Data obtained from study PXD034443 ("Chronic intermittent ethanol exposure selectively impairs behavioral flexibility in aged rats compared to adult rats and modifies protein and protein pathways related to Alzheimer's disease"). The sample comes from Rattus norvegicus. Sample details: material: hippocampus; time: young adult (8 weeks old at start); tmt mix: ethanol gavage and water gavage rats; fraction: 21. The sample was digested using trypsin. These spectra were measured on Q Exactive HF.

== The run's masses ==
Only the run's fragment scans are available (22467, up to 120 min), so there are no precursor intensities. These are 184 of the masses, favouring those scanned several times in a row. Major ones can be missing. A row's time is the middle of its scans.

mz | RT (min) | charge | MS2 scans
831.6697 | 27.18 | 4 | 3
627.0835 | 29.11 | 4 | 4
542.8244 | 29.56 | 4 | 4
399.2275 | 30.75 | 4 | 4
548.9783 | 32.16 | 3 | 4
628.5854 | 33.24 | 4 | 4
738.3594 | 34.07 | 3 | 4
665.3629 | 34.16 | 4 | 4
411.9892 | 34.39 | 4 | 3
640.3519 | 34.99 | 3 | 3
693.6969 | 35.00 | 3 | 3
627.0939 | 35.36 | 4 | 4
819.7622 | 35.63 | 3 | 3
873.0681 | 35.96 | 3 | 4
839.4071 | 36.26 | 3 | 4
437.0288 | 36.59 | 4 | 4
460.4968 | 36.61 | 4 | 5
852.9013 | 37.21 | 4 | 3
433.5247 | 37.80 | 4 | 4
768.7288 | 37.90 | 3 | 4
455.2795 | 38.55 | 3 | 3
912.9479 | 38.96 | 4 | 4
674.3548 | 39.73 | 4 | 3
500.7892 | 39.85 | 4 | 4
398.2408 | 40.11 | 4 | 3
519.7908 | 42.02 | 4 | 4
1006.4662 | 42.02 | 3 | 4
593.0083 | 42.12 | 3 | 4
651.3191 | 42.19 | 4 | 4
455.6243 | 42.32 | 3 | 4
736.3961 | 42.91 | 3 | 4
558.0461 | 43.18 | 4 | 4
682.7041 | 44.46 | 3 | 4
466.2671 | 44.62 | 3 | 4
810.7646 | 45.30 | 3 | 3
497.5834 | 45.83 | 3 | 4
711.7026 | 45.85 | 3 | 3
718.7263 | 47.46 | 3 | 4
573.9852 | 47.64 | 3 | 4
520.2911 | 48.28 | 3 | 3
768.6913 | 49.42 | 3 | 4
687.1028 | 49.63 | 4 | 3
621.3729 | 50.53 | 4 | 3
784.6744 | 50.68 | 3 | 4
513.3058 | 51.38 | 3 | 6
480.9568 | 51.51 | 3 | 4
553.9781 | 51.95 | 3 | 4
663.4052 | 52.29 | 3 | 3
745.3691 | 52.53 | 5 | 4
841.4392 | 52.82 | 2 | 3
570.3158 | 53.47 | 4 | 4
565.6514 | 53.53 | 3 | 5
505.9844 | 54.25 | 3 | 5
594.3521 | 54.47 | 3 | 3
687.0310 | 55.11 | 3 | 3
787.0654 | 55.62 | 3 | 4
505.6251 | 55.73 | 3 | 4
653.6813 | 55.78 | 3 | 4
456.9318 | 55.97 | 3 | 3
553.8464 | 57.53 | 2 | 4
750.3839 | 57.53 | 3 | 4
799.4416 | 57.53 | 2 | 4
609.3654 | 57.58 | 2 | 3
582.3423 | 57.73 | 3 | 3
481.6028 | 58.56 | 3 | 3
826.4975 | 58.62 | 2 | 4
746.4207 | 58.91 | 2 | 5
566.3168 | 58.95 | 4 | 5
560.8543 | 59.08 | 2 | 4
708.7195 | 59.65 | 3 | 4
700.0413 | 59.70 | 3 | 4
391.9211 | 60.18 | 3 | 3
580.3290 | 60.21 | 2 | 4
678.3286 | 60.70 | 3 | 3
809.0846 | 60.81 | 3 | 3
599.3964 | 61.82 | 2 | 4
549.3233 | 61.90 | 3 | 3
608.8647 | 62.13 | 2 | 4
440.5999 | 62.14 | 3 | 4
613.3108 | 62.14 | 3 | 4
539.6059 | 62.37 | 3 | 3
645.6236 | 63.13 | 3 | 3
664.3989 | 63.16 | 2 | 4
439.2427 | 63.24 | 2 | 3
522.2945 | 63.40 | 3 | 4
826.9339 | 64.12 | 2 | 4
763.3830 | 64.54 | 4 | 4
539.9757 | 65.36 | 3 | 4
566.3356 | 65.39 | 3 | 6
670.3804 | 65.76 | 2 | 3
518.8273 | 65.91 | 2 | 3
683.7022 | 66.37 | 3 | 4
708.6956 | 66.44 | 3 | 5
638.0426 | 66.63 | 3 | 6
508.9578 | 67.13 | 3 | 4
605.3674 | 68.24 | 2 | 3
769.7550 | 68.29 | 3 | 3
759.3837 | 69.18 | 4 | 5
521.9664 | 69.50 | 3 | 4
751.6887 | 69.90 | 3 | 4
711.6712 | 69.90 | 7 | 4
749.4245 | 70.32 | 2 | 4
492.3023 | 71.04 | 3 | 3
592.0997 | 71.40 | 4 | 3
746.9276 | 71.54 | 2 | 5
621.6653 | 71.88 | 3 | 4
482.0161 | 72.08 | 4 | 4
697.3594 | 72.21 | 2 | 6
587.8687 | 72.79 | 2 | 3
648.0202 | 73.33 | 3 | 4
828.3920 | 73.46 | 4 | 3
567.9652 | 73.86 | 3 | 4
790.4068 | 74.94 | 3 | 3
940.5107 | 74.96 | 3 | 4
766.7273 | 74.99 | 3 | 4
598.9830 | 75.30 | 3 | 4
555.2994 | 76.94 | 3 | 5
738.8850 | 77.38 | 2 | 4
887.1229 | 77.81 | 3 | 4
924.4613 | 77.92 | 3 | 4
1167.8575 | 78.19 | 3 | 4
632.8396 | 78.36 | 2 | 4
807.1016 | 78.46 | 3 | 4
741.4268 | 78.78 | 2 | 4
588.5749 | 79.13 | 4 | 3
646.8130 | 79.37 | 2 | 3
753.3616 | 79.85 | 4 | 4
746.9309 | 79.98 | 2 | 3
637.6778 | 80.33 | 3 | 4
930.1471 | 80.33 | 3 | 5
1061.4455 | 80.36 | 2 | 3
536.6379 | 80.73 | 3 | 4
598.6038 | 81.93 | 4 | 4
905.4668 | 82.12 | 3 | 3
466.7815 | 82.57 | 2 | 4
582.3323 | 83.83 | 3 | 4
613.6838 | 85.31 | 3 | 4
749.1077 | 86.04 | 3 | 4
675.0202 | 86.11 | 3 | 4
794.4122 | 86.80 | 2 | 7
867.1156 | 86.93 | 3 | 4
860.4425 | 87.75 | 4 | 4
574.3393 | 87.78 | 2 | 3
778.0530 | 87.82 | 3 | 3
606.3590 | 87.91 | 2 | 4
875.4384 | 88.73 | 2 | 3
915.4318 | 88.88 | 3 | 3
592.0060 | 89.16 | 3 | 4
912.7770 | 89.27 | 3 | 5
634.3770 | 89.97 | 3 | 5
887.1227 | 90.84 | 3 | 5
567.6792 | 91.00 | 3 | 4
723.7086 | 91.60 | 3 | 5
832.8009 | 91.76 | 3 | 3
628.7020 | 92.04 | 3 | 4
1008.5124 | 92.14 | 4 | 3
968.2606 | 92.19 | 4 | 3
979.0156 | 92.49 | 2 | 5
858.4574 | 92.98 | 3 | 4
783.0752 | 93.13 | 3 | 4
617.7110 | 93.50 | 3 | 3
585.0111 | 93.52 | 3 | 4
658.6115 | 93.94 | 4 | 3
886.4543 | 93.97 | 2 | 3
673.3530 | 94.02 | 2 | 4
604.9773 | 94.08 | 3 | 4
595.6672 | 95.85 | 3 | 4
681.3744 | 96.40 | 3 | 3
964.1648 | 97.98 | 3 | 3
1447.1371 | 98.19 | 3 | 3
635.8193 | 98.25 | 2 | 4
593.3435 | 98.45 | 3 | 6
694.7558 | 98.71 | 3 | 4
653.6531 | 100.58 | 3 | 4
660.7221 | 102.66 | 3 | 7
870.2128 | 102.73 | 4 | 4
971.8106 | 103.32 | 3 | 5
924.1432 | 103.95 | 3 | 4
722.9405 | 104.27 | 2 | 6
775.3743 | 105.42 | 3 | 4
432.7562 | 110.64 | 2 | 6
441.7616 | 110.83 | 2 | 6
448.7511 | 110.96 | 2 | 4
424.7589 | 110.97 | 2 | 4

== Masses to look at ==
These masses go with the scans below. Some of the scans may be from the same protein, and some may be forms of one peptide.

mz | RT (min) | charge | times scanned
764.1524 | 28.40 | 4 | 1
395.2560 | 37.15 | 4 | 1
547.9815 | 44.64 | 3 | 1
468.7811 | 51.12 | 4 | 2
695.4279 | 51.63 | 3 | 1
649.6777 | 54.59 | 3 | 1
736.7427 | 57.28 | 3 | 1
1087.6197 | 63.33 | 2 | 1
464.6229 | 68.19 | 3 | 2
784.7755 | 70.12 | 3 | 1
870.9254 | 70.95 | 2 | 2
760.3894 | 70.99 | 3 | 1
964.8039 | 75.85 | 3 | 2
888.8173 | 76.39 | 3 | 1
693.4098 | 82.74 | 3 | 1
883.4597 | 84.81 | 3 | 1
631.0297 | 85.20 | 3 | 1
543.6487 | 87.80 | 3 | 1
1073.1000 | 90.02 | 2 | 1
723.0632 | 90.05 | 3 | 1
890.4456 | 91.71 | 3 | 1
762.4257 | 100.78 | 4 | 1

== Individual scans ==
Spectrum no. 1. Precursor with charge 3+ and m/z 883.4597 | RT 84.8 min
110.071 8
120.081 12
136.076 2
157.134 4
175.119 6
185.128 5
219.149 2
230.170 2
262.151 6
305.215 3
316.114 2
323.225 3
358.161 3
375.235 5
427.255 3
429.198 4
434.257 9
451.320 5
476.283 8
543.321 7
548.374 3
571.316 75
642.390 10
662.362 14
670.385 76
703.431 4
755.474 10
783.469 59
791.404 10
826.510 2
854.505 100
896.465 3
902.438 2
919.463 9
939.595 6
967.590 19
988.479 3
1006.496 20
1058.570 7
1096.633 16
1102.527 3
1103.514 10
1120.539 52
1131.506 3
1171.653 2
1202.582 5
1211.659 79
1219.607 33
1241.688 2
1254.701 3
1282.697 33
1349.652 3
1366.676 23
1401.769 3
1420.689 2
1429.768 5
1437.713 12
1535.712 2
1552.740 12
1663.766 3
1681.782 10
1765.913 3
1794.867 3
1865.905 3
Putative IDs:
1. [TMTpro]-EHVIAIEDAFVNSQEWTLSR (confidence 99%)
From: Arf-GAP with GTPase, ANK repeat and PH domain-containing protein 1 (Agap1, A0A0G2K847)
Marked peaks:
- imm(H), 110.071
- imm(F), 120.081
- internal IA-CO, 157.134
- y1, 175.119
- internal IA, 185.128
- y2, 262.151
- cleaved tag, 305.215
- internal EDA, 316.114
- internal IED, 358.161
- y3, 375.235
- internal IAIE, 427.255
- internal AIED, 429.198
- b1, 434.257
- y4, 476.283
- a2, 543.321
- b2, 571.316
- a3, 642.390
- y5, 662.362
- b3, 670.385
- a4, 755.474
- b4, 783.469
- y6, 791.404
- a5, 826.510
- b5, 854.505
- y7-NH3, 902.438
- y7, 919.463
- a6, 939.595
- b6, 967.590
- y8-H2O, 988.479
- y8, 1006.496
- b7, 1096.633
- y9-H2O, 1102.527
- y9-NH3, 1103.514
- y9, 1120.539
- y10-NH3, 1202.582
- b8, 1211.659
- y10, 1219.607
- a9, 1254.701
- b9, 1282.697
- y11-NH3, 1349.652
- y11, 1366.676
- a10, 1401.769
- y12-NH3, 1420.689
- b10, 1429.768
- y12, 1437.713
- y13-NH3, 1535.712
- y13, 1552.740
- y14-H2O, 1663.766
- y14, 1681.782
- y15, 1794.867
- y16, 1865.905

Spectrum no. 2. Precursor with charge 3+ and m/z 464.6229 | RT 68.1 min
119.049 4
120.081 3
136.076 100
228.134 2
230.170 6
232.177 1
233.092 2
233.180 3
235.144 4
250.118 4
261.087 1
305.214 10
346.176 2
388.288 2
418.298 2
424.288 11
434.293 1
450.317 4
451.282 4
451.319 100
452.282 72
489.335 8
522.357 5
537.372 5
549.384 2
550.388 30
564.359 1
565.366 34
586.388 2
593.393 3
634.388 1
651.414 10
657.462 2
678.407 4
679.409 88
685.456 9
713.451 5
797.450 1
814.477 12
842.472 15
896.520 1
Putative IDs:
1. [TMTpro]-FYLGGVK[TMTpro] (confidence 30%)
From: ANTXR like 2 (Antxrl2, A0A8I6GCE2), if the peptide is right
Marked peaks:
- imm(F), 120.081
- imm(Y), 136.076
- internal LGG, 228.134
- cleaved tag, 305.214
- a1, 424.288
- y1-NH3, 434.293
- y1, 451.319
- b1, 452.282
- y2, 550.388
- a5, 814.477
- b5, 842.472

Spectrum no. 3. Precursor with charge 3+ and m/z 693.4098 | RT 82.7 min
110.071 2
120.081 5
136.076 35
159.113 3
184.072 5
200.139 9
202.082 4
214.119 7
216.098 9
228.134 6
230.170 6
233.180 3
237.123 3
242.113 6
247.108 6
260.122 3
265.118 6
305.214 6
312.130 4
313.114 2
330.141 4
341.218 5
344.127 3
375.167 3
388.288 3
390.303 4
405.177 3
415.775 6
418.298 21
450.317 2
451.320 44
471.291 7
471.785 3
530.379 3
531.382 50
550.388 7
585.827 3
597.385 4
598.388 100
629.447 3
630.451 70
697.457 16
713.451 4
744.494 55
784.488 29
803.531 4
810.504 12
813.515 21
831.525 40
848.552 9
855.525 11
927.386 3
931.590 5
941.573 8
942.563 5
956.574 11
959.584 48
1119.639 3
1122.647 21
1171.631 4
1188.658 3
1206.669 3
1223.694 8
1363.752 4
Putative IDs:
1. [TMTpro]-ILVNSQYTASVFK[TMTpro] (confidence 99%)
From: Alpha-1,3/1,6-mannosyltransferase ALG2 (Alg2, A6KJG8)
Marked peaks:
- imm(F), 120.081
- imm(Y), 136.076
- internal NS-H2O, 184.072
- internal NS, 202.082
- internal VN, 214.119
- internal SQ, 216.098
- internal YT-CO, 237.123
- internal TAS-H2O, 242.113
- internal YT-H2O, 247.108
- internal TAS, 260.122
- internal YT, 265.118
- cleaved tag, 305.214
- internal NSQ-H2O, 312.130
- internal NSQ, 330.141
- a1, 390.303
- b1, 418.298
- y1, 451.320
- b2, 531.382
- y2, 598.388
- b3, 630.451
- y3, 697.457
- b4, 744.494
- y4, 784.488
- a5, 803.531
- b5-H2O, 813.515
- b5, 831.525
- y5, 855.525
- a6, 931.590
- b6-H2O, 941.573
- b6-NH3, 942.563
- y6, 956.574
- b6, 959.584
- y7, 1119.639
- b7, 1122.647
- b8-NH3, 1206.669
- b8, 1223.694
- b10-H2O, 1363.752

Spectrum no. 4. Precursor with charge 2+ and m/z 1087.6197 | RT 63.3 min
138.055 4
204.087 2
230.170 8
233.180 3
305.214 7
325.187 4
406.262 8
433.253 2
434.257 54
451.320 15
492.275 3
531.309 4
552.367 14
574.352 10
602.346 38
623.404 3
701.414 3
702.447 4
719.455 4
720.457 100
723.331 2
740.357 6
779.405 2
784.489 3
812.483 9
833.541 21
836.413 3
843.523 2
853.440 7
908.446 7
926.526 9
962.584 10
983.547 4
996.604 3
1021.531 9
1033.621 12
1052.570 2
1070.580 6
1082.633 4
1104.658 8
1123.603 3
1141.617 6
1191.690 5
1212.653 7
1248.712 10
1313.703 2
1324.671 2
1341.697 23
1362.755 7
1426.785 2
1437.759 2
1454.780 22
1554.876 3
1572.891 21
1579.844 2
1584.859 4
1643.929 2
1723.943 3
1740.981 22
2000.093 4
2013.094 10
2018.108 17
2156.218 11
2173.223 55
Putative IDs:
1. [TMTpro]-EPAPLNGSAAELPATK[TMTpro] (confidence 99%)
From: Paralemmin-1 (Palm, Q920Q0)
Marked peaks:
- cleaved tag, 305.214
- internal PLN, 325.187
- a1, 406.262
- b1, 434.257
- y1, 451.320
- b2, 531.309
- y2, 552.367
- a3, 574.352
- b3, 602.346
- y3, 623.404
- y4-H2O, 702.447
- y4, 720.457
- a5, 784.489
- b5, 812.483
- y5, 833.541
- b6, 926.526
- y6, 962.584
- b7, 983.547
- y7, 1033.621
- b8-H2O, 1052.570
- b8, 1070.580
- y8, 1104.658
- b9-H2O, 1123.603
- b9, 1141.617
- y9, 1191.690
- b10, 1212.653
- y10, 1248.712
- a11, 1313.703
- b11-NH3, 1324.671
- b11, 1341.697
- y11, 1362.755
- a12, 1426.785
- b12-NH3, 1437.759
- b12, 1454.780
- y13-H2O, 1554.876
- y13, 1572.891
- y14, 1643.929
- y15, 1740.981

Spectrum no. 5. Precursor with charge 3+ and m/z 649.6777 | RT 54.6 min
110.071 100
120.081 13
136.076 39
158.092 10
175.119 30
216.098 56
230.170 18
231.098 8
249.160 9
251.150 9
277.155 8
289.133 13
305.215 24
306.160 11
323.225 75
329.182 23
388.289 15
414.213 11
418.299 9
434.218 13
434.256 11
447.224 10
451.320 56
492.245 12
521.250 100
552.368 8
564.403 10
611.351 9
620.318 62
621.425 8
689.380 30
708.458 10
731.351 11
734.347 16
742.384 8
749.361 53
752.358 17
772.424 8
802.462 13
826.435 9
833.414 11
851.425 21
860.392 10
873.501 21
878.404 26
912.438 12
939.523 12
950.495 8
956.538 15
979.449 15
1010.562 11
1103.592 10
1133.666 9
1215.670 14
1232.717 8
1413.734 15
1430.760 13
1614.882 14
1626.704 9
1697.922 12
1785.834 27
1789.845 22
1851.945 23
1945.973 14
Putative IDs:
1. [TMTpro]-C[Carbamidomethyl]EASVVEC[Carbamidomethyl]SGLK[TMTpro] (confidence 85%)
From: Slit homolog 1 protein (Slit1, O88279)
Marked peaks:
- cleaved tag, 305.215
- y1, 451.320
- y2, 564.403
- y3, 621.425
- y4, 708.458
- b4-H2O, 734.347
- b4, 752.358
- b5-H2O, 833.414
- b5, 851.425
- b6, 950.495

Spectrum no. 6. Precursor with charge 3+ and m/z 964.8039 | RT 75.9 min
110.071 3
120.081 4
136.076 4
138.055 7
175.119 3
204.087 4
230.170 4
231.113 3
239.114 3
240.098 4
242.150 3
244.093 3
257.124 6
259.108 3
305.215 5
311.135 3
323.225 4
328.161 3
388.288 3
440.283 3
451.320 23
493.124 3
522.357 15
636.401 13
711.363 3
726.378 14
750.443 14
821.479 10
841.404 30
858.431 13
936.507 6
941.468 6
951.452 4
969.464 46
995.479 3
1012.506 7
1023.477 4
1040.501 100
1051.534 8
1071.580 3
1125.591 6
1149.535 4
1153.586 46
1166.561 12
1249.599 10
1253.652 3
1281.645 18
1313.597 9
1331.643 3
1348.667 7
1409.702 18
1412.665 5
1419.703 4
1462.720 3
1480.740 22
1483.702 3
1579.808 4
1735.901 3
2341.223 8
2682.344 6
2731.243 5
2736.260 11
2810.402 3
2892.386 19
Putative IDs:
1. [TMTpro]-Q[Ammonia-loss]FYDQALQQAVM[Oxidation]DDDANNAK[TMTpro] (confidence 60%)
2. [TMTpro]-QFYDQ[Ammonia-loss]ALQQAVM[Oxidation]DDDANNAK[TMTpro] (confidence 15%)
From: CD81 antigen (Cd81, Q62745), if the peptide is right
Marked peaks for the leading candidate:
- imm(F), 120.081
- imm(Y), 136.076
- internal LQ, 242.150
- internal DQ, 244.093
- internal QQ, 257.124
- cleaved tag, 305.215
- internal QQA, 328.161
- y1, 451.320
- internal M[Oxidation]DDD, 493.124
- y2, 522.357
- y3, 636.401
- b3, 726.378
- y4, 750.443
- y5, 821.479
- b4, 841.404
- y6, 936.507
- a5, 941.468
- b5-H2O, 951.452
- b5, 969.464
- a6, 1012.506
- b6-NH3, 1023.477
- b6, 1040.501
- y7, 1051.534
- a7, 1125.591
- y8-NH3, 1149.535
- b7, 1153.586
- y8, 1166.561
- y9-CH4SO, 1249.599
- a8, 1253.652
- b8, 1281.645
- y9, 1313.597
- y10-CH4SO, 1348.667
- b9, 1409.702
- y10, 1412.665
- y11-CH4SO, 1419.703
- b10-H2O, 1462.720
- b10, 1480.740
- y11, 1483.702
- b11, 1579.808
- prec, 2892.386

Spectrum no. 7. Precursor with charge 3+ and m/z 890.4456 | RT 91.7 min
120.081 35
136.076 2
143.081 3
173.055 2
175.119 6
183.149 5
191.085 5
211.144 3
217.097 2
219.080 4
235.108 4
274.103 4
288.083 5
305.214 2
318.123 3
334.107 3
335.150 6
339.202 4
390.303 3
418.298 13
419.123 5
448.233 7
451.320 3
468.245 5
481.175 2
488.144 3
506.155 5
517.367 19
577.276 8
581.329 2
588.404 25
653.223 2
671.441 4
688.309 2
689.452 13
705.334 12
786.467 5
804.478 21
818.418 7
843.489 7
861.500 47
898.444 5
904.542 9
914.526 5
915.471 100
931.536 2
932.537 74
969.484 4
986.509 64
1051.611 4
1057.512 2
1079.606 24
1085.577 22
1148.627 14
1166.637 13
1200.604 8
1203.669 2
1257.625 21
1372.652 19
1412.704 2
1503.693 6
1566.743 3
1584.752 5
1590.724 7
Putative IDs:
1. [TMTpro]-LVATDGAFSMDGDVAPLQEIC[Carbamidomethyl]R (confidence 99%)
From: Glycine C-acetyltransferase (Gcat, A0A0G2K2Q2)
Marked peaks:
- imm(F), 120.081
- internal DG, 173.055
- y1, 175.119
- internal PL-CO, 183.149
- internal SM-CO, 191.085
- internal PL, 211.144
- internal FS-H2O, 217.097
- internal SM, 219.080
- internal FS, 235.108
- internal TDG, 274.103
- internal DGD, 288.083
- cleaved tag, 305.214
- y2-NH3, 318.123
- internal SMD, 334.107
- y2, 335.150
- internal PLQ, 339.202
- a1, 390.303
- b1, 418.298
- internal MDGD, 419.123
- y3, 448.233
- internal PLQE, 468.245
- internal FSMD, 481.175
- b2, 517.367
- y4, 577.276
- internal PLQEI, 581.329
- b3, 588.404
- b4-H2O, 671.441
- y5-NH3, 688.309
- b4, 689.452
- y5, 705.334
- b5-H2O, 786.467
- b5, 804.478
- y6, 818.418
- b6-H2O, 843.489
- b6, 861.500
- y7-NH3, 898.444
- a7, 904.542
- b7-H2O, 914.526
- y7, 915.471
- b7, 932.537
- y8-NH3, 969.484
- y8, 986.509
- a8, 1051.611
- b8, 1079.606
- y9, 1085.577
- b9-H2O, 1148.627
- b9, 1166.637
- y10, 1200.604
- y11, 1257.625
- y12, 1372.652
- b11, 1412.704
- y13, 1503.693
- b13-H2O, 1566.743
- b13, 1584.752
- y14, 1590.724

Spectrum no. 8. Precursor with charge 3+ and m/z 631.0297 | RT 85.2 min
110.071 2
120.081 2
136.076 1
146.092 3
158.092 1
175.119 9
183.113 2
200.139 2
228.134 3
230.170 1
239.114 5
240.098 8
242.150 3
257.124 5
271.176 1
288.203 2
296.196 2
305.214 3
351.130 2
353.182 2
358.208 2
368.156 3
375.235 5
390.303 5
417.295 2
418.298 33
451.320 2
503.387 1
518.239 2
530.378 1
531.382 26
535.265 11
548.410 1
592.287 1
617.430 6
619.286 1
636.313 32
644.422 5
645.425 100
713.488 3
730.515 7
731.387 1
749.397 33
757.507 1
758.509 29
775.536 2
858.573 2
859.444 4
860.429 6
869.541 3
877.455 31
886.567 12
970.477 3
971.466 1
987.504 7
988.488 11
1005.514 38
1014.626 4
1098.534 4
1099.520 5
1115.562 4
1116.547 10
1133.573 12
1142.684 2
Putative IDs:
1. [TMTpro]-LLNIQQQLTC[Carbamidomethyl]SLR (confidence 99%)
From: Sperm antigen with calponin homology and coiled-coil domains 1 (Specc1, A0A0G2K5D7)
Marked peaks:
- y1-NH3, 158.092
- y1, 175.119
- internal LN-CO, 200.139
- internal LN, 228.134
- internal IQ, 242.150
- internal QQ, 257.124
- y2-NH3, 271.176
- y2, 288.203
- cleaved tag, 305.214
- y3-NH3, 358.208
- y3, 375.235
- a1, 390.303
- b1, 418.298
- a2, 503.387
- y4-NH3, 518.239
- b2, 531.382
- y4, 535.265
- a3, 617.430
- y5-NH3, 619.286
- y5, 636.313
- b3, 645.425
- a4, 730.515
- y6-H2O, 731.387
- y6, 749.397
- b4, 758.509
- a5, 858.573
- y7-H2O, 859.444
- y7-NH3, 860.429
- b5-NH3, 869.541
- y7, 877.455
- b5, 886.567
- y8-H2O, 987.504
- y8-NH3, 988.488
- y8, 1005.514
- b6, 1014.626
- y9-H2O, 1115.562
- y9-NH3, 1116.547
- y9, 1133.573
- b7, 1142.684

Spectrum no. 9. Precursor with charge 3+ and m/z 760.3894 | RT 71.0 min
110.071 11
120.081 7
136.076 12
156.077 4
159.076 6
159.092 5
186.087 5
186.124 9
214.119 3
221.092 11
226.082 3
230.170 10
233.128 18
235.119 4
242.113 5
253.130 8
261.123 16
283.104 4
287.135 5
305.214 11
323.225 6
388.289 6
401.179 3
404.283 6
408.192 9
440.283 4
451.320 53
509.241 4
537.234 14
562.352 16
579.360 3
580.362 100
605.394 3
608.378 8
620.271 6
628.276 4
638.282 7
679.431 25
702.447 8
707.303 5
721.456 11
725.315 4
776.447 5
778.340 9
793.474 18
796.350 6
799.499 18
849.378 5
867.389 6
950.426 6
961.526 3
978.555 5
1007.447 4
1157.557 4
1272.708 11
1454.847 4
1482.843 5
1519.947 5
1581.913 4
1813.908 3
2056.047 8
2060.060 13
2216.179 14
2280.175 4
Putative IDs:
1. YGIPYFETSAATGQNVEK[TMTpro] (confidence 90%)
From: Ras-related protein Rab-27B (Rab27b, Q99P74)
Marked peaks:
- imm(F), 120.081
- imm(Y), 136.076
- internal SA, 159.076
- internal GQ, 186.087
- internal NV-CO, 186.124
- internal NV, 214.119
- b2, 221.092
- internal PY-CO, 233.128
- internal PY, 261.123
- internal TGQ, 287.135
- cleaved tag, 305.214
- internal TGQN, 401.179
- internal PYF, 408.192
- y1, 451.320
- internal PYFE, 537.234
- y2-H2O, 562.352
- y2, 580.362
- internal PYFET, 638.282
- y3, 679.431
- internal PYFETS, 725.315
- y4-NH3, 776.447
- y4, 793.474
- y6-NH3, 961.526
- y6, 978.555

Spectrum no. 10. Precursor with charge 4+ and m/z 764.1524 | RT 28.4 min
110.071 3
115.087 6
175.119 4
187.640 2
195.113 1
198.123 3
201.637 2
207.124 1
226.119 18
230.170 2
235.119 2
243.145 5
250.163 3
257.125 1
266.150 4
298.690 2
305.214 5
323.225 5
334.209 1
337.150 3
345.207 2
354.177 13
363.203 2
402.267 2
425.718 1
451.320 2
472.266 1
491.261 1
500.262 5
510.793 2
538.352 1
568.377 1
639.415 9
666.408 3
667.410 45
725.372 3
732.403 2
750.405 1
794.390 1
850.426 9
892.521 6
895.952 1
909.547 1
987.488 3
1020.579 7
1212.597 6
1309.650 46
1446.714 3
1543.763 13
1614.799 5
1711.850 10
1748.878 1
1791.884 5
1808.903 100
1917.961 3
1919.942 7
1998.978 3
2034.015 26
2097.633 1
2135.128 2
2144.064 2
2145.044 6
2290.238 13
Putative IDs:
1. [TMTpro]-PPPAPQQPQPPAPHPPQHPQNQAHR (confidence 99%)
From: Cytoskeleton-associated protein 4 (Ckap4, D3ZH41)
Marked peaks:
- imm(H), 110.071
- y1, 175.119
- internal PP, 195.113
- internal PQ-CO, 198.123
- internal PH-CO, 207.124
- internal PQ, 226.119
- internal PH, 235.119
- internal QQ, 257.125
- internal PPA, 266.150
- cleaved tag, 305.214
- internal PQQ, 354.177
- internal PPAP, 363.203
- b1, 402.267
- y7++, 425.718
- internal PPAPQ, 491.261
- internal PPAPH, 500.262
- a3, 568.377
- a4, 639.415
- b4, 667.410
- y7, 850.426
- b6, 892.521
- y8, 987.488
- b7, 1020.579
- y10, 1212.597
- y11, 1309.650
- y12, 1446.714
- y13, 1543.763
- y14, 1614.799
- y15, 1711.850
- y16-NH3, 1791.884
- y16, 1808.903
- y17-NH3, 1919.942
- y18, 2034.015
- y19-NH3, 2145.044

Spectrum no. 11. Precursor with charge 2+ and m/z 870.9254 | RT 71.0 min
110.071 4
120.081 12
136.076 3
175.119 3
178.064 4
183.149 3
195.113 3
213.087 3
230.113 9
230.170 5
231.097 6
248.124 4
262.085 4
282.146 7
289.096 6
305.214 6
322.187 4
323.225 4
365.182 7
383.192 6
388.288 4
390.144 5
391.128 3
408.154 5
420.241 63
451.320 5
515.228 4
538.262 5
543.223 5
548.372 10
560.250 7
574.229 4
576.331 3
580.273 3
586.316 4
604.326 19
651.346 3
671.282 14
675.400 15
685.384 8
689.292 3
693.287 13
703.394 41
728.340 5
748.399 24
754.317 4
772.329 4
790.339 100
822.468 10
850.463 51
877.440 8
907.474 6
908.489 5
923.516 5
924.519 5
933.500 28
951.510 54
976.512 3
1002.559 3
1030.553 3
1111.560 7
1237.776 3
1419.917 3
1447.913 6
Putative IDs:
1. [TMTpro]-DPSVFTPPSTC[Carbamidomethyl]QT (confidence 99%)
From: Mammalian ependymin-related protein 1 (Epdr1, Q5XII0)
Marked peaks:
- imm(F), 120.081
- internal PP, 195.113
- y2-H2O, 230.113
- y2-NH3, 231.097
- y2, 248.124
- internal TC[Carbamidomethyl], 262.085
- internal PPS, 282.146
- internal C[Carbamidomethyl]Q, 289.096
- cleaved tag, 305.214
- internal TPPS, 383.192
- y3-H2O, 390.144
- y3-NH3, 391.128
- y3, 408.154
- b1, 420.241
- internal PPSTC[Carbamidomethyl], 543.223
- internal PSTC[Carbamidomethyl]Q, 574.229
- a3, 576.331
- b3-H2O, 586.316
- b3, 604.326
- internal PPSTC[Carbamidomethyl]Q, 671.282
- a4, 675.400
- b4-H2O, 685.384
- y6, 693.287
- b4, 703.394
- y7-H2O, 772.329
- y7, 790.339
- a5, 822.468
- b5, 850.463
- a6, 923.516
- a6 M+1, 924.519
- b6-H2O, 933.500
- b6, 951.510
- b7-H2O, 1030.553

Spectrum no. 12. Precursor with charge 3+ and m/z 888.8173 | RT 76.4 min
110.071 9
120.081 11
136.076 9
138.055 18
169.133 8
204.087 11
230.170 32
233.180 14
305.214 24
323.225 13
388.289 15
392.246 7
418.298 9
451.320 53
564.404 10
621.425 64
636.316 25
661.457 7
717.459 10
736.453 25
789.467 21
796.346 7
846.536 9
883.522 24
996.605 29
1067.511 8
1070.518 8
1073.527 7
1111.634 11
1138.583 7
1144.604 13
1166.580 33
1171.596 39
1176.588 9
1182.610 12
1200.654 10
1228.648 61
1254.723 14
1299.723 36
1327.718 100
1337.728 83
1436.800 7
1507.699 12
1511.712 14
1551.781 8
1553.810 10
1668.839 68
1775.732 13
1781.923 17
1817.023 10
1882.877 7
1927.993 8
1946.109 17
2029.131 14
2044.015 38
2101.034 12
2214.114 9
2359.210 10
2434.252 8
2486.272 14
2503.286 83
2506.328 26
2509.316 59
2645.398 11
Putative IDs:
1. [TMTpro]-SEDC[Carbamidomethyl]K[TMTpro]VPEDLFN[Deamidated]GLK[TMTpro] (confidence 99%)
From: Tetratricopeptide repeat protein 1 (Ttc1, F7ER79)
Marked peaks:
- imm(F), 120.081
- cleaved tag, 305.214
- b1, 392.246
- y1, 451.320
- y2, 564.404
- y3, 621.425
- b3, 636.316
- y4, 736.453
- b4, 796.346
- y5, 883.522
- y6, 996.605
- y7, 1111.634
- a5, 1200.654
- b5, 1228.648
- a6, 1299.723
- b6, 1327.718
- y9, 1337.728
- y10, 1436.800
- b8, 1553.810
- b9, 1668.839
- b10, 1781.923
- y12, 2029.131
- b12, 2044.015
- b13, 2101.034
- b14, 2214.114

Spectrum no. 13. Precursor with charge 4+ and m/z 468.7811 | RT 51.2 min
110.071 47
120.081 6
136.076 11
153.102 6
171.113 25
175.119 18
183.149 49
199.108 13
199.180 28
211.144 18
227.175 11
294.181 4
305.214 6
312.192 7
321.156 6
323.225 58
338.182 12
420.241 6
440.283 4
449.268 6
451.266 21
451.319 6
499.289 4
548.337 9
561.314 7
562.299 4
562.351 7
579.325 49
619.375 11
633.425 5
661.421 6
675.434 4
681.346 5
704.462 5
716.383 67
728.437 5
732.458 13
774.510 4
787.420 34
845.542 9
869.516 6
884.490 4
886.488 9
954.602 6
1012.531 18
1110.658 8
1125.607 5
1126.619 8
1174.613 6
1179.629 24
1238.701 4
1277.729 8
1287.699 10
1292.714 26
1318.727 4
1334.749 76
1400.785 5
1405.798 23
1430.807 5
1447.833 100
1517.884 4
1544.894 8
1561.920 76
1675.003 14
Putative IDs:
1. [TMTpro]-TPILLGSVAHQIYR (confidence 99%)
From: 3-hydroxyisobutyrate dehydrogenase, mitochondrial (Hibadh, P29266)
Marked peaks:
- imm(H), 110.071
- imm(Y), 136.076
- y1, 175.119
- cleaved tag, 305.214
- y2-NH3, 321.156
- y2, 338.182
- y3, 451.266
- y4-H2O, 561.314
- y4-NH3, 562.299
- y4, 579.325
- y5, 716.383
- y6, 787.420
- y7, 886.488
- y9-H2O, 1012.531
- y10-H2O, 1125.607
- y11-H2O, 1238.701

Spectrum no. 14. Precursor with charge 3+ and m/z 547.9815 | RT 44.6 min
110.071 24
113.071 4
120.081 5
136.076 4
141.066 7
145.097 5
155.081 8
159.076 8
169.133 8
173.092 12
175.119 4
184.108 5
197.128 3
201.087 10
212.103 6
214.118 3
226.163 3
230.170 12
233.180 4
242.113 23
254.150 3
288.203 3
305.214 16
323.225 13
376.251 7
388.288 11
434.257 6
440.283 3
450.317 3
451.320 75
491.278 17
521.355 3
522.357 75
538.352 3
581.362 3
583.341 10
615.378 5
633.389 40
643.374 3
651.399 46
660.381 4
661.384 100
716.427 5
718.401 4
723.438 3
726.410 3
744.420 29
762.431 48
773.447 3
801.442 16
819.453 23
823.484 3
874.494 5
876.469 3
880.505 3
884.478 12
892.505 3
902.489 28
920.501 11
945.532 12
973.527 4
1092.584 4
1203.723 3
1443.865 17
Putative IDs:
1. [TMTpro]-ADGLTGTAEAK[TMTpro] (confidence 99%)
From: Arf-GAP with GTPase, ANK repeat and PH domain-containing protein 1 (Agap1, A0A0G2K847)
Marked peaks:
- internal TG-H2O, 141.066
- internal TA-CO, 145.097
- internal TA-H2O, 155.081
- internal TG, 159.076
- internal TA, 173.092
- internal AE, 201.087
- y1++, 226.163
- cleaved tag, 305.214
- b1, 376.251
- y1, 451.320
- b2, 491.278
- y2, 522.357
- y3-H2O, 633.389
- b4-H2O, 643.374
- y3, 651.399
- b4, 661.384
- b5-H2O, 744.420
- b5, 762.431
- b6-H2O, 801.442
- b6, 819.453
- y5, 823.484
- y6, 880.505
- a7, 892.505
- b7-H2O, 902.489
- b7, 920.501
- b8-H2O, 973.527

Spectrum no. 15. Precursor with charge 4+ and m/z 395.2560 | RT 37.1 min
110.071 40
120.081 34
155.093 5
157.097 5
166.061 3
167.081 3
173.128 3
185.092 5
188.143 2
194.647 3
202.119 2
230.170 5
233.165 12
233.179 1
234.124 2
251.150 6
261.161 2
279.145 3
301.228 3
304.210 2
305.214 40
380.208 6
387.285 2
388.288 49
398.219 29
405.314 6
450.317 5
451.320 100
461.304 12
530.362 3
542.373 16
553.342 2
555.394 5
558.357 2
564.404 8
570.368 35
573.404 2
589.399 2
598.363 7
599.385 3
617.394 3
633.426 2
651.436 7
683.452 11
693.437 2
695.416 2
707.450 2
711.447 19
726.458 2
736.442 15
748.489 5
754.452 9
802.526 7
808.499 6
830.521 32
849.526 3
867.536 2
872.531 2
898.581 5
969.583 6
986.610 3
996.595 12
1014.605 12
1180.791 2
Putative IDs:
1. FIHK[TMTpro]PSLK[TMTpro] (confidence 99%)
From: Alpha-1,3/1,6-mannosyltransferase ALG2 (Alg2, A6KJG8)
Marked peaks:
- imm(H), 110.071
- imm(F), 120.081
- internal PS-CO, 157.097
- internal PS-H2O, 167.081
- internal PS, 185.092
- a2, 233.165
- internal IH, 251.150
- b2, 261.161
- cleaved tag, 305.214
- b3-H2O, 380.208
- b3, 398.219
- y1, 451.320
- internal K[TMTpro]P, 530.362
- internal HK[TMTpro]-CO, 542.373
- y2, 564.404
- internal HK[TMTpro], 570.368
- internal K[TMTpro]PS-H2O, 599.385
- internal K[TMTpro]PS, 617.394
- y3-H2O, 633.426
- y3, 651.436
- internal IHK[TMTpro], 683.452
- y4, 748.489
- internal HK[TMTpro]PS, 754.452
- a4, 802.526
- b4, 830.521
- a6, 986.610
- b6-H2O, 996.595
- b6, 1014.605
- y5, 1180.791

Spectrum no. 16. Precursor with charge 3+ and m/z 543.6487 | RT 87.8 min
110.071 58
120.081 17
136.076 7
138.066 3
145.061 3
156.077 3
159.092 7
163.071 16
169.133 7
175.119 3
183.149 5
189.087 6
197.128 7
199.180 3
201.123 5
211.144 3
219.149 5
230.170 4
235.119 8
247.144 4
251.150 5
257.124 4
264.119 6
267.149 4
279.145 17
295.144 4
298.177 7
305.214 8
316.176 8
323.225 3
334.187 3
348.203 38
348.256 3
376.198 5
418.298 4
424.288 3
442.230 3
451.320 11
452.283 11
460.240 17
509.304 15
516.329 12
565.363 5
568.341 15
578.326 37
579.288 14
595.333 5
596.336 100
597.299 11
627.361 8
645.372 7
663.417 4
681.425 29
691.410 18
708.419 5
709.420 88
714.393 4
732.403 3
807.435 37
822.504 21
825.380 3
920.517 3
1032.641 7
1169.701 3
Putative IDs:
1. [TMTpro]-FGSLLPIHPVTSG (confidence 99%)
From: Serine/threonine-protein phosphatase 2A activator (Ptpa, F7FF51)
Marked peaks:
- imm(H), 110.071
- imm(F), 120.081
- y2-H2O, 145.061
- y2, 163.071
- internal PV-CO, 169.133
- internal LP-CO, 183.149
- internal TS, 189.087
- internal PV, 197.128
- internal SL, 201.123
- internal LP, 211.144
- internal HP, 235.119
- internal IH, 251.150
- y3, 264.119
- internal PVT, 298.177
- cleaved tag, 305.214
- internal HPV, 334.187
- internal PIH, 348.203
- a1, 424.288
- y5-H2O, 442.230
- b1, 452.283
- y5, 460.240
- b2, 509.304
- a3, 568.341
- b3-H2O, 578.326
- y6-H2O, 579.288
- b3, 596.336
- y6, 597.299
- internal PIHPVT, 645.372
- a4, 681.425
- b4-H2O, 691.410
- b4, 709.420
- y8, 807.435
- b5, 822.504
- y9, 920.517
- b7, 1032.641
- b8, 1169.701

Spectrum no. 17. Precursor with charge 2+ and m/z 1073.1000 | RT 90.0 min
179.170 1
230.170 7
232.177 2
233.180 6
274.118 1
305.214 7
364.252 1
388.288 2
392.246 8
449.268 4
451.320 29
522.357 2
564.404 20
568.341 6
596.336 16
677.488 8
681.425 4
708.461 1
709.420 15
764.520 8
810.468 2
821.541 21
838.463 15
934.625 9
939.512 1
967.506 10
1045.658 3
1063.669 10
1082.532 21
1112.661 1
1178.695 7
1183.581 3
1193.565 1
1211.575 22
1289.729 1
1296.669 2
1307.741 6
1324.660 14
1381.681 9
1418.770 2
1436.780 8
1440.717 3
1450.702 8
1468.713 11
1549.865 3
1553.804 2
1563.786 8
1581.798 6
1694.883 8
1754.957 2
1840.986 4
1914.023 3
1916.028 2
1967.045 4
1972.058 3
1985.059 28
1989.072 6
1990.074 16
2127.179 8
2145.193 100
Putative IDs:
1. [TMTpro]-SGFIEEDELGSILK[TMTpro] (confidence 99%)
From: Parvalbumin alpha (Pvalb, P02625)
Marked peaks:
- cleaved tag, 305.214
- a1, 364.252
- b1, 392.246
- b2, 449.268
- y1, 451.320
- y2, 564.404
- a3, 568.341
- b3, 596.336
- y3, 677.488
- a4, 681.425
- b4, 709.420
- y4, 764.520
- a5, 810.468
- y5, 821.541
- b5, 838.463
- y6, 934.625
- a6, 939.512
- b6, 967.506
- y7-H2O, 1045.658
- y7, 1063.669
- b7, 1082.532
- y8, 1178.695
- a8, 1183.581
- b8-H2O, 1193.565
- b8, 1211.575
- y9-H2O, 1289.729
- a9, 1296.669
- y9, 1307.741
- b9, 1324.660
- b10, 1381.681
- y10-H2O, 1418.770
- y10, 1436.780
- a11, 1440.717
- b11-H2O, 1450.702
- b11, 1468.713
- y11, 1549.865
- a12, 1553.804
- b12-H2O, 1563.786
- b12, 1581.798
- b13, 1694.883
- prec, 2145.193

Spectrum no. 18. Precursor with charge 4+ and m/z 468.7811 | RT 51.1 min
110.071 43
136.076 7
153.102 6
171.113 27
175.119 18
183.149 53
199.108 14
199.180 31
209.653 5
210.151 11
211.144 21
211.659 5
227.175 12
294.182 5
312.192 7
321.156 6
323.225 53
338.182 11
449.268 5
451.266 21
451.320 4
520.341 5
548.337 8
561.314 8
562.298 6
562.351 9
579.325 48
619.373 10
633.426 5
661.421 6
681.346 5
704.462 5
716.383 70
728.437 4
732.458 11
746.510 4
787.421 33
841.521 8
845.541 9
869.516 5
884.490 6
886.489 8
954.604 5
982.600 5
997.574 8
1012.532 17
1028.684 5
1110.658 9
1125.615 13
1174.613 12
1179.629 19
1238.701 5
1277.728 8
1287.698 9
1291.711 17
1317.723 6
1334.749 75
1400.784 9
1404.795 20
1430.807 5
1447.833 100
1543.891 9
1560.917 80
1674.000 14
Same precursor as scan 13 and at about the same time. Recurring here: scan 13's y1, y2, y3, y4, y5, y6 and y7.
Putative IDs:
1. [TMTpro]-TPILLGSVAHQIYR (confidence 99%)
From: 3-hydroxyisobutyrate dehydrogenase, mitochondrial (Hibadh, P29266)
Marked peaks:
- imm(H), 110.071
- imm(Y), 136.076
- y1, 175.119
- y2-NH3, 321.156
- y2, 338.182
- y3, 451.266
- y4-H2O, 561.314
- y4-NH3, 562.298
- y4, 579.325
- y5, 716.383
- y6, 787.421
- y7, 886.489
- y9-H2O, 1012.532
- y10-H2O, 1125.615
- y11-H2O, 1238.701

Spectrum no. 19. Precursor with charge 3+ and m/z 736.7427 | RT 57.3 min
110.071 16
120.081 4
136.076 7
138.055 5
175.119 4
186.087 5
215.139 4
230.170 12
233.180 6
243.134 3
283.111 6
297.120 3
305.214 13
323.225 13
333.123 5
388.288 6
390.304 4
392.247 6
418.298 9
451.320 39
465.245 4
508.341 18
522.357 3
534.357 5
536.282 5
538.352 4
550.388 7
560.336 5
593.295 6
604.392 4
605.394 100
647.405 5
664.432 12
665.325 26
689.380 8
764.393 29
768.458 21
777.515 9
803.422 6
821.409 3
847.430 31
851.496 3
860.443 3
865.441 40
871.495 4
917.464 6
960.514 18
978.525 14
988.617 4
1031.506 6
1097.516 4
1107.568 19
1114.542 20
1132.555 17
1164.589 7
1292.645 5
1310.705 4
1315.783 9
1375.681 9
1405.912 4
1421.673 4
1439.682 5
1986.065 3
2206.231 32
Putative IDs:
1. [TMTpro]-SPAENGGNTAEVLNVK[TMTpro] (confidence 99%)
From: Myosin light chain kinase, smooth muscle (Mylk, D3ZFU9)
Marked peaks:
- cleaved tag, 305.214
- b1, 392.247
- y1, 451.320
- y2, 550.388
- b3, 560.336
- y3-NH3, 647.405
- y3, 664.432
- b4, 689.380
- y4, 777.515
- b5, 803.422
- b6, 860.443
- b7, 917.464
- b8, 1031.506
- b9-H2O, 1114.542
- b9, 1132.555

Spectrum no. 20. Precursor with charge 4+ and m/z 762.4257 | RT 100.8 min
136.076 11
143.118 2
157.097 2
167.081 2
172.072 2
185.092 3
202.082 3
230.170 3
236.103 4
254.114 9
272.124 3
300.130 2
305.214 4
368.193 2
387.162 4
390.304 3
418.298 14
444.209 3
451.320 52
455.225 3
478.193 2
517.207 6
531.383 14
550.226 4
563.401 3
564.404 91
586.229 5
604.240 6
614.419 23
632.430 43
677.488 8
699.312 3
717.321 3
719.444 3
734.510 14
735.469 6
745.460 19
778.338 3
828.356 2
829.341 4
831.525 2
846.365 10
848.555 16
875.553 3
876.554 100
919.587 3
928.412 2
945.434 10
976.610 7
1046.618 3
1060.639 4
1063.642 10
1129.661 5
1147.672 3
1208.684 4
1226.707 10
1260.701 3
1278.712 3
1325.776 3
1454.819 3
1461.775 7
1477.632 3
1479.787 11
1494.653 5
Putative IDs:
1. [TMTpro]-IITMLPSSMNSIEVYSGANGILK[TMTpro] (confidence 99%)
From: 3-hydroxyisobutyrate dehydrogenase, mitochondrial (Hibadh, P29266)
Marked peaks:
- imm(Y), 136.076
- internal PS-CO, 157.097
- internal PS-H2O, 167.081
- internal NG, 172.072
- internal PS, 185.092
- internal NS, 202.082
- internal PSS-H2O, 254.114
- internal PSS, 272.124
- internal GANG, 300.130
- cleaved tag, 305.214
- a1, 390.304
- b1, 418.298
- internal NSIE, 444.209
- y1, 451.320
- internal PSSMN, 517.207
- b2, 531.383
- y2, 564.404
- internal PSSMNS, 604.240
- b3-H2O, 614.419
- b3, 632.430
- y3, 677.488
- y4, 734.510
- b4-H2O, 745.460
- y5-NH3, 831.525
- y5, 848.555
- b5, 876.554
- y6, 919.587
- y7, 976.610
- y8-NH3, 1046.618
- b7, 1060.639
- y8, 1063.642
- b8-H2O, 1129.661
- b8, 1147.672
- y9, 1226.707
- b9-H2O, 1260.701
- b9, 1278.712
- y10, 1325.776
- y11, 1454.819
- b11-H2O, 1461.775
- b11, 1479.787

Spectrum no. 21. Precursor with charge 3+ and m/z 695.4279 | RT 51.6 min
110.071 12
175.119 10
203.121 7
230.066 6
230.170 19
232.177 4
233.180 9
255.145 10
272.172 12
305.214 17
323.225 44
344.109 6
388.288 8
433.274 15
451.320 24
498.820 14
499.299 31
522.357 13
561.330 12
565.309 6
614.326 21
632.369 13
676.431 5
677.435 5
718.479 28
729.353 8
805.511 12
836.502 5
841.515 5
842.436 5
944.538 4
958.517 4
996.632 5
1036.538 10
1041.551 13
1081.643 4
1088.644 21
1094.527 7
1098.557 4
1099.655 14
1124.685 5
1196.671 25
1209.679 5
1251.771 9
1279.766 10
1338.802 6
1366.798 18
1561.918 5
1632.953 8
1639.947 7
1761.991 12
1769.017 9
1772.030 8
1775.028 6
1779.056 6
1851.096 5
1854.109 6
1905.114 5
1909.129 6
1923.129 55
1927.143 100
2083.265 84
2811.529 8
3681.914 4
Putative IDs:
1. [TMTpro]-SATK[TMTpro]PWSPVAK[TMTpro] (confidence 99%)
From: Sperm antigen with calponin homology and coiled-coil domains 1 (Specc1, A0A0G2K5D7)
Marked peaks:
- cleaved tag, 305.214
- y1, 451.320
- b4++, 498.820
- y2, 522.357
- y4, 718.479
- y5, 805.511
- b4, 996.632
- y7, 1088.644
- a6, 1251.771
- b6, 1279.766
- a7, 1338.802
- b7, 1366.798

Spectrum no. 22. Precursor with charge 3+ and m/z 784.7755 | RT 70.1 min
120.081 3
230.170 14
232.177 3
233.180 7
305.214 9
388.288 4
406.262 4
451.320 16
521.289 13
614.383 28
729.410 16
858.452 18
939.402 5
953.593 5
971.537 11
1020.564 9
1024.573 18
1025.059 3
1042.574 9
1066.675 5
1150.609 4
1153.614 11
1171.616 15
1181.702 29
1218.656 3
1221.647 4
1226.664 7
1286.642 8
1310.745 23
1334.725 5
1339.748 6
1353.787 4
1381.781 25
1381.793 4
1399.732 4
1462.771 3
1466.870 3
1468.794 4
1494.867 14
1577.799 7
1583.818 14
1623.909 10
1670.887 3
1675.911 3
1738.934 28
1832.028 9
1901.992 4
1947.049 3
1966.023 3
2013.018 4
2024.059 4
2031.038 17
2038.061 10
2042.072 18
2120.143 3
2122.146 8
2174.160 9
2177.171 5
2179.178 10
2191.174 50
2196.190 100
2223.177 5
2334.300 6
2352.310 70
Putative IDs:
1. [TMTpro]-TDK[TMTpro]LDEALEDYK[TMTpro] (confidence 99%)
From: Tetratricopeptide repeat protein 1 (Ttc1, F7ER79)
Marked peaks:
- cleaved tag, 305.214
- b1, 406.262
- y1, 451.320
- b2, 521.289
- y2, 614.383
- y3, 729.410
- y4, 858.452
- b3, 953.593
- y5, 971.537
- y6, 1042.574
- b4, 1066.675
- y7-H2O, 1153.614
- y7, 1171.616
- b5, 1181.702
- y8, 1286.642
- b6, 1310.745
- a7, 1353.787
- b7, 1381.781
- y9, 1399.732
- a8, 1466.870
- b8, 1494.867
- b9, 1623.909
- b10, 1738.934
- y10, 1832.028
- b11, 1901.992
- y11, 1947.049
- prec, 2352.310

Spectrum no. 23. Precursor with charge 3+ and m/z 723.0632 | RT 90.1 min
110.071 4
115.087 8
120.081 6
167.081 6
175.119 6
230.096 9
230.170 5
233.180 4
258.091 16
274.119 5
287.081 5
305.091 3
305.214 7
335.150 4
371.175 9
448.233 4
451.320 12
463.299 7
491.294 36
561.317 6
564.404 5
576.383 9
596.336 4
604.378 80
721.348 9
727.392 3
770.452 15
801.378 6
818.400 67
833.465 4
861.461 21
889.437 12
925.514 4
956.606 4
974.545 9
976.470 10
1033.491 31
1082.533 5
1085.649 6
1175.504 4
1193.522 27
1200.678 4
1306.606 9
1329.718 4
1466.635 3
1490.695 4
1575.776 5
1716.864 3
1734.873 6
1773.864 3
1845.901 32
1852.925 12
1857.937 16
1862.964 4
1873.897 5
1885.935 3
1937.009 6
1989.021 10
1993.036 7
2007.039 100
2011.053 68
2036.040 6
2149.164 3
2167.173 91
Putative IDs:
1. [TMTpro]-SGFIEEDELGSILK[TMTpro] + a sodium ion in place of a proton (+21.982 Da) (site open) (confidence 40%)
From: Parvalbumin alpha (Pvalb, P02625), if the peptide is right
Marked peaks:
- imm(F), 120.081
- cleaved tag, 305.214
- y1, 451.320
- y2, 564.404
- b3, 596.336
- b7, 1082.533
- y7, 1085.649
- y8, 1200.678
- y9, 1329.718
- b11, 1490.695
- b13, 1716.864
- prec, 2167.173

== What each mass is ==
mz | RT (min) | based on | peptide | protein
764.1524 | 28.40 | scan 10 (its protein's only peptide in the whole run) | [TMTpro]-PPPAPQQPQPPAPHPPQHPQNQAHR | Ckap4 (rests on one peptide)
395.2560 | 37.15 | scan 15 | FIHK[TMTpro]PSLK[TMTpro] | Alg2
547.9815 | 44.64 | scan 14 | [TMTpro]-ADGLTGTAEAK[TMTpro] | Agap1
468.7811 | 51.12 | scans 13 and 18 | [TMTpro]-TPILLGSVAHQIYR | Hibadh
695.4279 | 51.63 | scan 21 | [TMTpro]-SATK[TMTpro]PWSPVAK[TMTpro] | Specc1
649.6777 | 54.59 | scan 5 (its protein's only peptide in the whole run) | [TMTpro]-C[Carbamidomethyl]EASVVEC[Carbamidomethyl]SGLK[TMTpro] | Slit1 (rests on one peptide)
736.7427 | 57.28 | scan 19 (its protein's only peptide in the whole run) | [TMTpro]-SPAENGGNTAEVLNVK[TMTpro] | Mylk (rests on one peptide)
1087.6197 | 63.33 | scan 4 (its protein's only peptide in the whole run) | [TMTpro]-EPAPLNGSAAELPATK[TMTpro] | Palm (rests on one peptide)
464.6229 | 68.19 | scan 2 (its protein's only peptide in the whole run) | [TMTpro]-FYLGGVK[TMTpro] (only a guess) | Antxrl2, if the peptide is right (rests on one peptide)
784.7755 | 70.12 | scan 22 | [TMTpro]-TDK[TMTpro]LDEALEDYK[TMTpro] | Ttc1
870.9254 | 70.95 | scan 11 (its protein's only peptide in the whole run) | [TMTpro]-DPSVFTPPSTC[Carbamidomethyl]QT | Epdr1 (rests on one peptide)
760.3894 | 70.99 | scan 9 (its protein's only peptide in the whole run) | YGIPYFETSAATGQNVEK[TMTpro] | Rab27b (rests on one peptide)
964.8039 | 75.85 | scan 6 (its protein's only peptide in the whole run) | [TMTpro]-Q[Ammonia-loss]FYDQALQQAVM[Oxidation]DDDANNAK[TMTpro] (uncertain) | Cd81, if the peptide is right (rests on one peptide)
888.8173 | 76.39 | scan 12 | [TMTpro]-SEDC[Carbamidomethyl]K[TMTpro]VPEDLFN[Deamidated]GLK[TMTpro] | Ttc1
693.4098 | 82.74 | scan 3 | [TMTpro]-ILVNSQYTASVFK[TMTpro] | Alg2
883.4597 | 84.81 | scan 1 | [TMTpro]-EHVIAIEDAFVNSQEWTLSR | Agap1
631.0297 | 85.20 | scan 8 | [TMTpro]-LLNIQQQLTC[Carbamidomethyl]SLR | Specc1
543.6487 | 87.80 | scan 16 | [TMTpro]-FGSLLPIHPVTSG | Ptpa
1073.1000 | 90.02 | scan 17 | [TMTpro]-SGFIEEDELGSILK[TMTpro] | Pvalb
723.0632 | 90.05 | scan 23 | [TMTpro]-SGFIEEDELGSILK[TMTpro] with a sodium ion in place of a proton (+21.982 Da) (unlocalised) (only a guess) | Pvalb, if the peptide is right
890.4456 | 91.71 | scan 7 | [TMTpro]-LVATDGAFSMDGDVAPLQEIC[Carbamidomethyl]R | Gcat
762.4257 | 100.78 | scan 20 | [TMTpro]-IITMLPSSMNSIEVYSGANGILK[TMTpro] | Hibadh

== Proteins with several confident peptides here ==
- Scans 1 and 14: 2 peptides of Arf-GAP with GTPase, ANK repeat and PH domain-containing protein 1 (Agap1, A0A0G2K847). These scans cover residues 48-67 and 544-554 of its 887 residues.
- Scans 3 and 15: 2 peptides of Alpha-1,3/1,6-mannosyltransferase ALG2 (Alg2, A6KJG8). These scans cover residues 173-185 and 376-383 of its 415 residues.
- Scans 8 and 21: 2 peptides of Sperm antigen with calponin homology and coiled-coil domains 1 (Specc1, A0A0G2K5D7). These scans cover residues 3-13 and 483-495 of its 1058 residues.
- Scans 12 and 22: 2 peptides of Tetratricopeptide repeat protein 1 (Ttc1, F7ER79). These scans cover residues 5-19 and 202-213 of its 292 residues.
- Scans 13, 18 and 20: 2 peptides of 3-hydroxyisobutyrate dehydrogenase, mitochondrial (Hibadh, P29266). These scans cover residues 98-120 and 297-310 of its 335 residues.